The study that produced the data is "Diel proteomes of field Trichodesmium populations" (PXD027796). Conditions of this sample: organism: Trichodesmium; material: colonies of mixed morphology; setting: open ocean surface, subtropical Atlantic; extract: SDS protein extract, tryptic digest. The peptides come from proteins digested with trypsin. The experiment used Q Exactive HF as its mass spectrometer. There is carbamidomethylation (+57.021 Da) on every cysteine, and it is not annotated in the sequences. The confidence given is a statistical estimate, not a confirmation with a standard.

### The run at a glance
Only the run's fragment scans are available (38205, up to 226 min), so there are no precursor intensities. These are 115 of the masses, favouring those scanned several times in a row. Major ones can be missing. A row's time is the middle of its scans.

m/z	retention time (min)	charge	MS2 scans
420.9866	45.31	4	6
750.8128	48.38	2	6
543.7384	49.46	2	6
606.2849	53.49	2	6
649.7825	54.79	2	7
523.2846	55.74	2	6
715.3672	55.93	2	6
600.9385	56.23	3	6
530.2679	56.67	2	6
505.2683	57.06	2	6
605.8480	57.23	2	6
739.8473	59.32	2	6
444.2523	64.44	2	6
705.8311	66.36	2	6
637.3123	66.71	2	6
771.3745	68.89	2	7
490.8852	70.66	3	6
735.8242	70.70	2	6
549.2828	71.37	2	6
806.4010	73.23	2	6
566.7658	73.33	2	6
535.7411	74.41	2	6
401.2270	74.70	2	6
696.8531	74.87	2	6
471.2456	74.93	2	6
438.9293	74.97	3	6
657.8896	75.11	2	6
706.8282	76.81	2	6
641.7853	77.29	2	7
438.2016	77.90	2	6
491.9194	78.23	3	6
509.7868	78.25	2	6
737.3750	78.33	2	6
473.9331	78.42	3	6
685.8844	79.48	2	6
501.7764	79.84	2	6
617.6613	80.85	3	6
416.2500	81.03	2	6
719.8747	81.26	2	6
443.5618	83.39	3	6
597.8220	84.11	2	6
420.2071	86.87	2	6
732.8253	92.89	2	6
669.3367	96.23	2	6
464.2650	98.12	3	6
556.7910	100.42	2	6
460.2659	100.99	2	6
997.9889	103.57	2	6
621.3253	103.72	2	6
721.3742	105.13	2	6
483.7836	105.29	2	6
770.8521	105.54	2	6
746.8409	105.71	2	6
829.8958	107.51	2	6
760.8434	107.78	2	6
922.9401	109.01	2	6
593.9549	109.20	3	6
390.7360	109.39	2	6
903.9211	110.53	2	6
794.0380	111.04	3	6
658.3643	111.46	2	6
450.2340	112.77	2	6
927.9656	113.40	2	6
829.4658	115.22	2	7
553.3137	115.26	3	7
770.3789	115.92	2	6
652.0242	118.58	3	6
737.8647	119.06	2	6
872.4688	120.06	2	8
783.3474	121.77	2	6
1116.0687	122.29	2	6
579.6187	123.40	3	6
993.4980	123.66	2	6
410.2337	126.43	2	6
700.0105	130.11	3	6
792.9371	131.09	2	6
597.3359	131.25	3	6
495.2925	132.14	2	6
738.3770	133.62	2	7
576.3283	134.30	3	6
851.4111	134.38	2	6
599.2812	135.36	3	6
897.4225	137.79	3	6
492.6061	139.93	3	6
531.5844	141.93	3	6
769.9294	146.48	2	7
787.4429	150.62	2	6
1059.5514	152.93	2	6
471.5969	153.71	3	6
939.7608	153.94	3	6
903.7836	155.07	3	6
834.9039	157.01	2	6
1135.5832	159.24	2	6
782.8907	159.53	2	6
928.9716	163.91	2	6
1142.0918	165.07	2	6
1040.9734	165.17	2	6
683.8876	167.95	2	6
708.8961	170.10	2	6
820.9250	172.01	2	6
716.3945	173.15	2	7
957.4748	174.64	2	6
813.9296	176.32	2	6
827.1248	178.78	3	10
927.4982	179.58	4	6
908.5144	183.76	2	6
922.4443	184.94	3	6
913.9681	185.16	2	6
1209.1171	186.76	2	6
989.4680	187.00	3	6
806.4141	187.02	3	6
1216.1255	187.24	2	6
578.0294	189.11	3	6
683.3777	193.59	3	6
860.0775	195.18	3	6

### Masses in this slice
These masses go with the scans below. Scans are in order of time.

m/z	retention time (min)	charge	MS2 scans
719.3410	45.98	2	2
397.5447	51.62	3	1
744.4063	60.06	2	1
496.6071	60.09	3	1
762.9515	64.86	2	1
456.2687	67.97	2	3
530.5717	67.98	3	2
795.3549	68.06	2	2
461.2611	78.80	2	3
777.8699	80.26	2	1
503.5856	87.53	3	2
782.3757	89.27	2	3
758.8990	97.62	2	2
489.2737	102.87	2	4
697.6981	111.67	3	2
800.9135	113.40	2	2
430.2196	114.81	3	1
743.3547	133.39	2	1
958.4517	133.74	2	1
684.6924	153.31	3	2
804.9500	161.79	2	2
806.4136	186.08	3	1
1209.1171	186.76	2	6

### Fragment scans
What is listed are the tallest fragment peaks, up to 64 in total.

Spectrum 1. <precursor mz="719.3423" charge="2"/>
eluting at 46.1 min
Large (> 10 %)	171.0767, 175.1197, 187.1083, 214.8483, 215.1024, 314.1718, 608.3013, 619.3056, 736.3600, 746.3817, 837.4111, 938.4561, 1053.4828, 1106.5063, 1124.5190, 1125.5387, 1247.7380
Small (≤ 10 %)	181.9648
Candidates:
1) DVVADTTQGSTSTR (0.99)
Annotated peaks: 175.1197 y1 | 187.1083 a2 | 215.1024 b2 | 314.1718 b3 | 608.3013 y6 | 736.3600 y7 | 837.4111 y8 | 938.4561 y9 | 1053.4828 y10 | 1106.5063 y11-H2O | 1124.5190 y11

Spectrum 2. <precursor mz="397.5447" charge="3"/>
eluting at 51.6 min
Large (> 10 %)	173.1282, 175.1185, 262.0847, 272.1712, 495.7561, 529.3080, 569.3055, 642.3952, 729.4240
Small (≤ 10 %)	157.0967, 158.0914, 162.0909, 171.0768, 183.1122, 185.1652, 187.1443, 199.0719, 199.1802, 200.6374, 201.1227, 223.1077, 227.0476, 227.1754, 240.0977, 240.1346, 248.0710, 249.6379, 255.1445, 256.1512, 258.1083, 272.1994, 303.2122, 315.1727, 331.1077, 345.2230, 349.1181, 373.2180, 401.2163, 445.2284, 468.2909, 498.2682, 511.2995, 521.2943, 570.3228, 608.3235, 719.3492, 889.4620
Candidates:
1) SITCSIKEPR (0.99)
Annotated peaks: 158.0914 y1-NH3 | 173.1282 a2 | 175.1185 y1 | 183.1122 b2-H2O | 201.1227 b2 | 248.0710 internal-CS | 255.1445 y2-NH3 | 256.1512 y4-H2O++ | 262.0847 internal-TC | 272.1712 y2 | 331.1077 internal-TCS-H2O | 349.1181 internal-TCS | 401.2163 y3 | 445.2284 y7++ | 495.7561 y8++ | 511.2995 y4-H2O | 529.3080 y4 | 642.3952 y5 | 729.4240 y6 | 889.4620 y7

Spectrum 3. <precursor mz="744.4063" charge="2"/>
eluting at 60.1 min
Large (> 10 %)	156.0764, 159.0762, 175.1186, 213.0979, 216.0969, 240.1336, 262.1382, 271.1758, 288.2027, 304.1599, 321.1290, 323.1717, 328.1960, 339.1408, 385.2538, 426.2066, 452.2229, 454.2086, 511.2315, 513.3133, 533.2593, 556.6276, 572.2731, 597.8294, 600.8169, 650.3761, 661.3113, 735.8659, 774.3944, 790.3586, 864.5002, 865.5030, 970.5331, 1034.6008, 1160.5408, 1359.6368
Candidates:
1) SATGHGLTLHQPIR (0.99)
Annotated peaks: 159.0762 b2 | 175.1186 y1 | 271.1758 y2-NH3 | 288.2027 y2 | 385.2538 y3 | 426.2066 a5 | 454.2086 b5 | 511.2315 b6 | 513.3133 y4 | 600.8169 b12++ | 650.3761 y5 | 864.5002 y7 | 1034.6008 y9

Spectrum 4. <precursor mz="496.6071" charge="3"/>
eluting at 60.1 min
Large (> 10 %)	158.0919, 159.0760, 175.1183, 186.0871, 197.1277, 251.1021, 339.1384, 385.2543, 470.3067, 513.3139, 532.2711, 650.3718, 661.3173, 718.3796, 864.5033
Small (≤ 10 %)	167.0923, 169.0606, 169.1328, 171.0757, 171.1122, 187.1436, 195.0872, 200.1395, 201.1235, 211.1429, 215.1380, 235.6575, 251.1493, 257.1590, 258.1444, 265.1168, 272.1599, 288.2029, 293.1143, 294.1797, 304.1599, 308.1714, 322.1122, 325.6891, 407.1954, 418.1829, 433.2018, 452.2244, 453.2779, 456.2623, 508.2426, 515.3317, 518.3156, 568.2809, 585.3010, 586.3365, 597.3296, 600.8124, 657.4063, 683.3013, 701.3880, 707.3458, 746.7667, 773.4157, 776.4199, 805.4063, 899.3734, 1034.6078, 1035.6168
Same neutral mass as scan 3, in a different charge state and at about the same time. The peaks in common include that scan's b12++, y1, y2, y3, y4, y5, y7 and y9.
Candidates:
1) SATGHGLTLHQPIR (0.99)
Annotated peaks: 158.0919 y1-NH3 | 159.0760 b2 | 175.1183 y1 | 257.1590 y4++ | 272.1599 internal-GLT | 288.2029 y2 | 308.1714 internal-HGL | 325.6891 y5++ | 385.2543 y3 | 513.3139 y4 | 586.3365 y10++ | 600.8124 b12++ | 650.3718 y5 | 707.3458 b8-H2O | 864.5033 y7 | 1034.6078 y9 | 1035.6168 y9 M+1

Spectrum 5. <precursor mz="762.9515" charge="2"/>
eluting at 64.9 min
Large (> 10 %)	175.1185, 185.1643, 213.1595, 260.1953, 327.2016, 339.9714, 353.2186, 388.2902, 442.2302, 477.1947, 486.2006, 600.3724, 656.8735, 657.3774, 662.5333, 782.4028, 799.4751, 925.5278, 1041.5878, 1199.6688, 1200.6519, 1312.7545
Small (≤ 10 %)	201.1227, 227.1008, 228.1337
Candidates:
1) VIISAPTKDPDK[Methyl]VK (0.15)
2) VIISAPTKDPDKVK[Methyl] (0.15)
These differ only in where the modification sits.
Annotated peaks (first sequence): 185.1643 a2 | 201.1227 internal-IS | 213.1595 b2 | 327.2016 internal-PTK | 388.2902 y3 | 442.2302 internal-PTKD | 600.3724 y5 | 656.8735 y12++ | 657.3774 y12++ M+1 | 925.5278 b9 | 1041.5878 y9 | 1199.6688 y11 | 1312.7545 y12

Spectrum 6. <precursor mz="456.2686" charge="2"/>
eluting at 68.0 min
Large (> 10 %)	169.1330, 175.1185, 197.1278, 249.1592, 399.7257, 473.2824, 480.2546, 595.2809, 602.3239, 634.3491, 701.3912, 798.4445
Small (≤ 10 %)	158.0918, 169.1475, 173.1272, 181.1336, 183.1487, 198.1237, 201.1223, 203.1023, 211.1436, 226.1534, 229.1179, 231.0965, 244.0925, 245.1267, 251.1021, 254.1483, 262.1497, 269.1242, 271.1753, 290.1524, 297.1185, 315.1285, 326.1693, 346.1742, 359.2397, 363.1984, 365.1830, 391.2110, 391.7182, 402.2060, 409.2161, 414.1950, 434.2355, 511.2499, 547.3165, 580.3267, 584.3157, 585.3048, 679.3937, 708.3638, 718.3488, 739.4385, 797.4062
Candidates:
1) IPVENAIR (0.60)
2) IPVENALR (0.40)
Leucine and isoleucine cannot be told apart here.
Annotated peaks (first sequence): 158.0918 y1-NH3 | 169.1330 internal-PV-CO | 175.1185 y1 | 183.1487 a2 | 197.1278 internal-PV | 201.1223 internal-VE-CO | 211.1436 b2 | 229.1179 internal-VE | 244.0925 internal-EN | 271.1753 y2-NH3 | 297.1185 internal-ENA-H2O | 315.1285 internal-ENA | 326.1693 internal-PVE | 359.2397 y3 | 391.2110 y7-NH3++ | 399.7257 y7++ | 414.1950 internal-VENA | 473.2824 y4 | 511.2499 internal-PVENA | 584.3157 y5-H2O | 602.3239 y5 | 701.3912 y6 | 798.4445 y7

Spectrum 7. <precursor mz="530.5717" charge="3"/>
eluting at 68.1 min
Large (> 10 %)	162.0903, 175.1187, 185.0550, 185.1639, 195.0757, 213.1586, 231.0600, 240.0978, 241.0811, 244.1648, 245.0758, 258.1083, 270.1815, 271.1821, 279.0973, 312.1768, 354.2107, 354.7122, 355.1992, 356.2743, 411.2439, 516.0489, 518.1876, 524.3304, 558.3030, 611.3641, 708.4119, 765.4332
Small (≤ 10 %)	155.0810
Candidates:
1) QEYDECGPSIVHR (0.99)
Annotated peaks: 155.0810 internal-GP | 175.1187 y1 | 185.1639 internal-IV-CO | 213.1586 internal-IV | 240.0978 b2-H2O | 241.0811 b2-NH3 | 245.0758 internal-DE | 258.1083 b2 | 279.0973 internal-YD | 312.1768 y2 | 354.7122 y6++ | 355.1992 internal-GPSI | 411.2439 y3 | 518.1876 b4-H2O | 524.3304 y4 | 611.3641 y5 | 708.4119 y6 | 765.4332 y7

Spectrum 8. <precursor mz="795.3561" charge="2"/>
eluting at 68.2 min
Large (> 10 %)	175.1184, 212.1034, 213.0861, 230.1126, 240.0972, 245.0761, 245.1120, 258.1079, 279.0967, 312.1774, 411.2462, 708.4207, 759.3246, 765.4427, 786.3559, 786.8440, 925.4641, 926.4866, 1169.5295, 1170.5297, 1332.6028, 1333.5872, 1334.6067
The same neutral mass as scan 7, in a different charge state and at about the same time. Recurring here: scan 7's b2, y1, y2, y3, y6 and y7.
Candidates:
1) QEYDECGPSIVHR (0.99)
Annotated peaks: 175.1184 y1 | 230.1126 a2 | 240.0972 b2-H2O | 245.0761 internal-DE | 258.1079 b2 | 279.0967 internal-YD | 312.1774 y2 | 411.2462 y3 | 708.4207 y6 | 765.4427 y7 | 786.3559 precursor-H2O++ | 786.8440 precursor-NH3++ | 925.4641 y8 | 1169.5295 y10 | 1170.5297 y10 M+1 | 1332.6028 y11

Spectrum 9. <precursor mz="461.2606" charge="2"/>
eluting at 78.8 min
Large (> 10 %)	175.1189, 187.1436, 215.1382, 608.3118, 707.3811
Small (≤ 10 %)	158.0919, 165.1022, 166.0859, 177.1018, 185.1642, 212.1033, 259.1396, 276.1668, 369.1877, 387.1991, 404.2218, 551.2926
Candidates:
1) TIVGFQTR (0.99)
Annotated peaks: 158.0919 y1-NH3 | 175.1189 y1 | 187.1436 a2 | 215.1382 b2 | 259.1396 y2-NH3 | 276.1668 y2 | 387.1991 y3-NH3 | 404.2218 y3 | 551.2926 y4 | 608.3118 y5 | 707.3811 y6

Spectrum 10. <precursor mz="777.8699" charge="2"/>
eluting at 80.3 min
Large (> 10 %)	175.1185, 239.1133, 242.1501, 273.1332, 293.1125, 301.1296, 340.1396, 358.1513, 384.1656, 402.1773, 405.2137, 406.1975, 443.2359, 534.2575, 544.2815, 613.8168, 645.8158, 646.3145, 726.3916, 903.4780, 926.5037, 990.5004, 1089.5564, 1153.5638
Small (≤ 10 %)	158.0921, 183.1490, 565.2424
Candidates:
1) YTHYSLM[Oxidation]VTGPNR (0.99)
Annotated peaks: 158.0921 y1-NH3 | 175.1185 y1 | 384.1656 b3-H2O | 402.1773 b3 | 443.2359 y4 | 544.2815 y5 | 565.2424 b4 | 613.8168 y11-CH4SO++ | 645.8158 y11++ | 646.3145 y11++ M+1 | 726.3916 y7-CH4SO | 903.4780 y8 | 926.5037 y9-CH4SO | 990.5004 y9 | 1153.5638 y10

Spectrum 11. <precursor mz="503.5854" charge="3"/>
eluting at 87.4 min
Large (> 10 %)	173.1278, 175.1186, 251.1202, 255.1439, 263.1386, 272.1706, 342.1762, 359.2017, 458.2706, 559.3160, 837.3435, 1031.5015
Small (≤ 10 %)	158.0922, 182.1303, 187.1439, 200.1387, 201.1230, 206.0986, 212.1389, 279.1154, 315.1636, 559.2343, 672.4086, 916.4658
Candidates:
1) MFAKDN[Deamidated]EITVSPR (0.98)
Annotated peaks: 158.0922 y1-NH3 | 173.1278 internal-TV-CO | 175.1186 y1 | 200.1387 internal-AK | 201.1230 internal-TV | 251.1202 a2 | 255.1439 y2-NH3 | 272.1706 y2 | 279.1154 b2 | 315.1636 internal-AKD | 342.1762 y3-NH3 | 359.2017 y3 | 458.2706 y4 | 559.3160 y5 | 672.4086 y6 | 837.3435 b7 | 916.4658 y8 | 1031.5015 y9

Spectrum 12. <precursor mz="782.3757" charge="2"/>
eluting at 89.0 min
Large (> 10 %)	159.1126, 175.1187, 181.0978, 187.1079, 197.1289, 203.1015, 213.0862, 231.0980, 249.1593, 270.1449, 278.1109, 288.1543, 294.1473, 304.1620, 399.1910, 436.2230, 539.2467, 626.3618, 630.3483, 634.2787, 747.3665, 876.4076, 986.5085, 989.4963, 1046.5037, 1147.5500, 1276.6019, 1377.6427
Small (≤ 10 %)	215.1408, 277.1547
Candidates: no peptide assigned

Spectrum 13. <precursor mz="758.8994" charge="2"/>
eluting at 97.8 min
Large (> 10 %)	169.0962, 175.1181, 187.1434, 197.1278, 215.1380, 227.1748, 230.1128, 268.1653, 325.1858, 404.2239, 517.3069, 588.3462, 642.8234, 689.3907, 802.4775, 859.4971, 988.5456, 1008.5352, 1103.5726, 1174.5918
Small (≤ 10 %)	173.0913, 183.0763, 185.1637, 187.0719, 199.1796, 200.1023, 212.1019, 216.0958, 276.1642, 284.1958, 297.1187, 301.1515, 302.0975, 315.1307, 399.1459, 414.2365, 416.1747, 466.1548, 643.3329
Candidates:
1) ITQADEGITALQTR (0.99)
Annotated peaks: 173.0913 internal-TA | 175.1181 y1 | 187.0719 internal-AD | 187.1434 a2 | 197.1278 b2-H2O | 200.1023 internal-QA | 212.1019 internal-TQ-H2O | 215.1380 b2 | 230.1128 internal-TQ | 276.1642 y2 | 301.1515 internal-TQA | 302.0975 internal-DEG | 315.1307 internal-QAD | 325.1858 b3-H2O | 404.2239 y3 | 414.2365 b4 | 416.1747 internal-TQAD | 517.3069 y4 | 588.3462 y5 | 642.8234 y12-H2O++ | 689.3907 y6 | 802.4775 y7 | 859.4971 y8 | 988.5456 y9 | 1103.5726 y10 | 1174.5918 y11

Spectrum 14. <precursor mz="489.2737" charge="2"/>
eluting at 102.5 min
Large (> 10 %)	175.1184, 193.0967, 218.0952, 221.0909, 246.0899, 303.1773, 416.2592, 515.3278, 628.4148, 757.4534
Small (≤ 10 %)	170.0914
Candidates:
1) GYELVLQR (0.99)
Annotated peaks: 175.1184 y1 | 193.0967 a2 | 221.0909 b2 | 303.1773 y2 | 416.2592 y3 | 515.3278 y4 | 628.4148 y5 | 757.4534 y6

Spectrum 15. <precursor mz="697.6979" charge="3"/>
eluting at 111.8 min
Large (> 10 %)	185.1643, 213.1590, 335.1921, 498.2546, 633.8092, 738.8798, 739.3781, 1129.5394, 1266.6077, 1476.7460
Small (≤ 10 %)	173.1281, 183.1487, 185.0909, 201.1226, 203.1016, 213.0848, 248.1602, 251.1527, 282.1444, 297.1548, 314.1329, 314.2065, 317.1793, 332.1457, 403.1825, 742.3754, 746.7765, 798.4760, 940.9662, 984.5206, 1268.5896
Candidates:
1) IVTTEAPIHSSNVMLYSTK (0.99)
Annotated peaks: 173.1281 internal-VT-CO | 185.0909 internal-TT-H2O | 185.1643 a2 | 201.1226 internal-VT | 203.1016 internal-TT | 213.1590 b2 | 248.1602 y2 | 314.1329 internal-TTE-H2O | 314.2065 b3 | 317.1793 y3-H2O | 332.1457 internal-TTE | 335.1921 y3 | 403.1825 internal-TTEA | 498.2546 y4 | 633.8092 y11++ | 738.8798 y13++ | 739.3781 y13++ M+1 | 742.3754 y6 | 1266.6077 y11 | 1476.7460 y13

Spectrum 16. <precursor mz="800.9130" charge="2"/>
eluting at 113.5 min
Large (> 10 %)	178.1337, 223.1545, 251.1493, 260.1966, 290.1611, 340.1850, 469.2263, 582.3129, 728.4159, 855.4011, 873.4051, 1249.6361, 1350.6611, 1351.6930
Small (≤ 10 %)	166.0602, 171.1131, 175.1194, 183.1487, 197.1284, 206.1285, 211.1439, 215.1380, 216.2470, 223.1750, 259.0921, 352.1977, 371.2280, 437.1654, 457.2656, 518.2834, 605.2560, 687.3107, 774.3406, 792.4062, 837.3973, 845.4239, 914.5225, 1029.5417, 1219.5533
Candidates:
1) HLTGYDSVPIEEIK (0.99)
Annotated peaks: 183.1487 internal-PI-CO | 197.1284 internal-VP | 211.1439 internal-PI | 215.1380 internal-LT | 223.1545 a2 | 251.1493 b2 | 259.0921 internal-EE | 260.1966 y2 | 340.1850 internal-PIE | 352.1977 b3 | 371.2280 y3-H2O | 437.1654 internal-TGYD | 469.2263 internal-PIEE | 518.2834 y4 | 582.3129 internal-PIEEI | 687.3107 b6 | 728.4159 y6 | 774.3406 b7 | 792.4062 precursor-NH3++ | 855.4011 b8-H2O | 873.4051 b8 | 914.5225 y8 | 1029.5417 y9 | 1249.6361 y11 | 1350.6611 y12

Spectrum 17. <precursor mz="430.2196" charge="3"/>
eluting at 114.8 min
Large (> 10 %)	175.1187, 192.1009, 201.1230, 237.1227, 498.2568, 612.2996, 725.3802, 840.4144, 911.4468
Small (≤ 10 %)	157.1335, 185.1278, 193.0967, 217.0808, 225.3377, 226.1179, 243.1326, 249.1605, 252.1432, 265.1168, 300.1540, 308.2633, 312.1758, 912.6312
Candidates:
1) TYIADLNWHR (0.99)
Annotated peaks: 157.1335 internal-IA-CO | 175.1187 y1 | 185.1278 internal-IA | 237.1227 a2 | 265.1168 b2 | 300.1540 internal-IAD | 312.1758 y2 | 498.2568 y3 | 612.2996 y4 | 725.3802 y5 | 840.4144 y6 | 911.4468 y7

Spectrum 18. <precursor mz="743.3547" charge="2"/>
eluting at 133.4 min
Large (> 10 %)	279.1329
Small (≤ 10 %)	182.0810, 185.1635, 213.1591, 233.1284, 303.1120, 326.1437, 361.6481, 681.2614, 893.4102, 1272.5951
Candidates:
1) RGVSM[Oxidation]TNLSSASM[Oxidation]I (0.60)
Annotated peaks: 279.1329 y2 | 1272.5951 y12

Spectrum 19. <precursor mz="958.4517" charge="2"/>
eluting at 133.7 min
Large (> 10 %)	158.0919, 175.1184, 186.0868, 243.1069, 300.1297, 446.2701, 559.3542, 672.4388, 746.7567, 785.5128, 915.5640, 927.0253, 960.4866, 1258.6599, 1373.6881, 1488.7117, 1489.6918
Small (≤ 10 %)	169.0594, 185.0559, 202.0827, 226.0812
Candidates:
1) NANQDDDNDELIIGTIR (0.99)
Annotated peaks: 158.0919 a2 | 169.0594 b2-NH3 | 175.1184 y1 | 186.0868 b2 | 243.1069 internal-NQ | 300.1297 b3 | 446.2701 y4 | 559.3542 y5 | 672.4388 y6 | 1258.6599 y11 | 1373.6881 y12 | 1488.7117 y13

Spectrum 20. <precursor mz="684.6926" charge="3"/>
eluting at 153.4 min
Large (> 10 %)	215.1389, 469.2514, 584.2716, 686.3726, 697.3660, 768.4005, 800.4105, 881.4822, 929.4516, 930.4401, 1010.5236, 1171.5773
Candidates:
1) KLESDINELEIALDHANK (0.99)
Annotated peaks: 469.2514 y4 | 584.2716 y5 | 686.3726 b6 | 697.3660 y6 | 768.4005 y7 | 800.4105 b7 | 881.4822 y8 | 929.4516 b8 | 1010.5236 y9 | 1171.5773 b10

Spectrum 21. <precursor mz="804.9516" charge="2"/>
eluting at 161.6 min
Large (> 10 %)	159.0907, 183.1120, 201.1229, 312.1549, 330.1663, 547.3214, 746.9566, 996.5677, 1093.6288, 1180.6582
Candidates:
1) ISEVSPPEIIQQLR (0.90)
Annotated peaks: 183.1120 b2-H2O | 201.1229 b2 | 312.1549 b3-H2O | 330.1663 b3 | 547.3214 y9++ | 996.5677 y8 | 1093.6288 y9 | 1180.6582 y10

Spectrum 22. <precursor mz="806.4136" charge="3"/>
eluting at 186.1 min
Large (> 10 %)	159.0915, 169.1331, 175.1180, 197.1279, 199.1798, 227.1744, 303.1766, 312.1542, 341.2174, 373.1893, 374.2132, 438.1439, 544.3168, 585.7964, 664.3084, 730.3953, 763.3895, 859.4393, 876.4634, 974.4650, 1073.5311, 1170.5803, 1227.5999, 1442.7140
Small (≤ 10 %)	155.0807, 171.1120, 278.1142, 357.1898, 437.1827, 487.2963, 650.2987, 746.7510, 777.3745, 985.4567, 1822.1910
Candidates:
1) LINYCLVVGGTGPVDEWGIAGAR (0.99)
Annotated peaks: 155.0807 internal-GP | 159.0915 imm W | 169.1331 internal-PV-CO | 171.1120 internal-GI | 175.1180 y1 | 197.1279 internal-PV | 199.1798 a2 | 227.1744 b2 | 278.1142 internal-NY | 303.1766 y3 | 312.1542 internal-PVD | 341.2174 b3 | 357.1898 y4-NH3 | 373.1893 internal-CLV | 374.2132 y4 | 437.1827 internal-YCL | 438.1439 internal-NYC | 487.2963 y5 | 544.3168 y6 | 585.7964 y11++ | 664.3084 b5 | 730.3953 y7 | 859.4393 y8 | 876.4634 b7 | 974.4650 y9 | 1073.5311 y10 | 1170.5803 y11 | 1227.5999 y12

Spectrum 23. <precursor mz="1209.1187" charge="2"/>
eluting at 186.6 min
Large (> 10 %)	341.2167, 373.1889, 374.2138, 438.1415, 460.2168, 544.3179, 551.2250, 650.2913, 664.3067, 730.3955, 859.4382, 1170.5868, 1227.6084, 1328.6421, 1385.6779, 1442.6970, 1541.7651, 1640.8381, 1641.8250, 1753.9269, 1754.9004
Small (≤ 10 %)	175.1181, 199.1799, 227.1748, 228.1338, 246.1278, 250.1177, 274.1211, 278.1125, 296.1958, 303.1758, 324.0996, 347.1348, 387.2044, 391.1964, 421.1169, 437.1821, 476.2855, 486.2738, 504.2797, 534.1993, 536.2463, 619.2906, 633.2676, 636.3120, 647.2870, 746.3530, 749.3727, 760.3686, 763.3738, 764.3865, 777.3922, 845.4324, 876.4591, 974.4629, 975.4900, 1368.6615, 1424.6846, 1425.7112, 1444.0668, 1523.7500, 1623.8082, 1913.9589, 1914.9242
The same neutral mass as scan 22, in a different charge state. Recurring here: scan 22's y3, y4, y6, y7, y8, y9, y11 and y12.
Candidates:
1) LINYCLVVGGTGPVDEWGIAGAR (0.99)
Annotated peaks: 175.1181 y1 | 199.1799 a2 | 227.1748 b2 | 228.1338 internal-IN | 246.1278 internal-CL-CO | 250.1177 internal-NY-CO | 274.1211 internal-CL | 278.1125 internal-NY | 303.1758 y3 | 324.0996 internal-YC | 341.2167 b3 | 373.1889 internal-CLV | 374.2138 y4 | 391.1964 internal-INY | 437.1821 internal-YCL | 438.1415 internal-NYC | 476.2855 a4 | 486.2738 b4-H2O | 504.2797 b4 | 544.3179 y6 | 551.2250 internal-INYC | 636.3120 a5 | 647.2870 b5-NH3 | 664.3067 b5 | 730.3955 y7 | 760.3686 b6-NH3 | 777.3922 b6 | 859.4382 y8 | 876.4591 b7 | 974.4629 y9 | 1170.5868 y11 | 1227.6084 y12 | 1328.6421 y13 | 1368.6615 y14-NH3 | 1385.6779 y14 | 1424.6846 y15-H2O | 1442.6970 y15 | 1523.7500 y16-H2O | 1541.7651 y16 | 1623.8082 y17-NH3 | 1640.8381 y17 | 1753.9269 y18 | 1913.9589 y19

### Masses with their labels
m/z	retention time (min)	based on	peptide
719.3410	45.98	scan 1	DVVADTTQGSTSTR
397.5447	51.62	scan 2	SITCSIKEPR
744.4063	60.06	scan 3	SATGHGLTLHQPIR
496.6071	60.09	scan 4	SATGHGLTLHQPIR
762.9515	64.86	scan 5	VIISAPTKDPDK[Methyl]VK (only a guess)
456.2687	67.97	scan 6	IPVENAIR (I or L uncertain)
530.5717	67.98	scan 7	QEYDECGPSIVHR
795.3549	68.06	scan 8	QEYDECGPSIVHR
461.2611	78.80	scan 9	TIVGFQTR
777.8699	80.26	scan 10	YTHYSLM[Oxidation]VTGPNR
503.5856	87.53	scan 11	MFAKDN[Deamidated]EITVSPR
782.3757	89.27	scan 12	no label
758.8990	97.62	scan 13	ITQADEGITALQTR
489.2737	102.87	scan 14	GYELVLQR
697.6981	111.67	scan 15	IVTTEAPIHSSNVMLYSTK
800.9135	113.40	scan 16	HLTGYDSVPIEEIK
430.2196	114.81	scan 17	TYIADLNWHR
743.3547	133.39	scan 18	RGVSM[Oxidation]TNLSSASM[Oxidation]I (uncertain)
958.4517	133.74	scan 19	NANQDDDNDELIIGTIR
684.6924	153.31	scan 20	KLESDINELEIALDHANK
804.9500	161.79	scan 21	ISEVSPPEIIQQLR
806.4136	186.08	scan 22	LINYCLVVGGTGPVDEWGIAGAR
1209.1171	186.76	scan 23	LINYCLVVGGTGPVDEWGIAGAR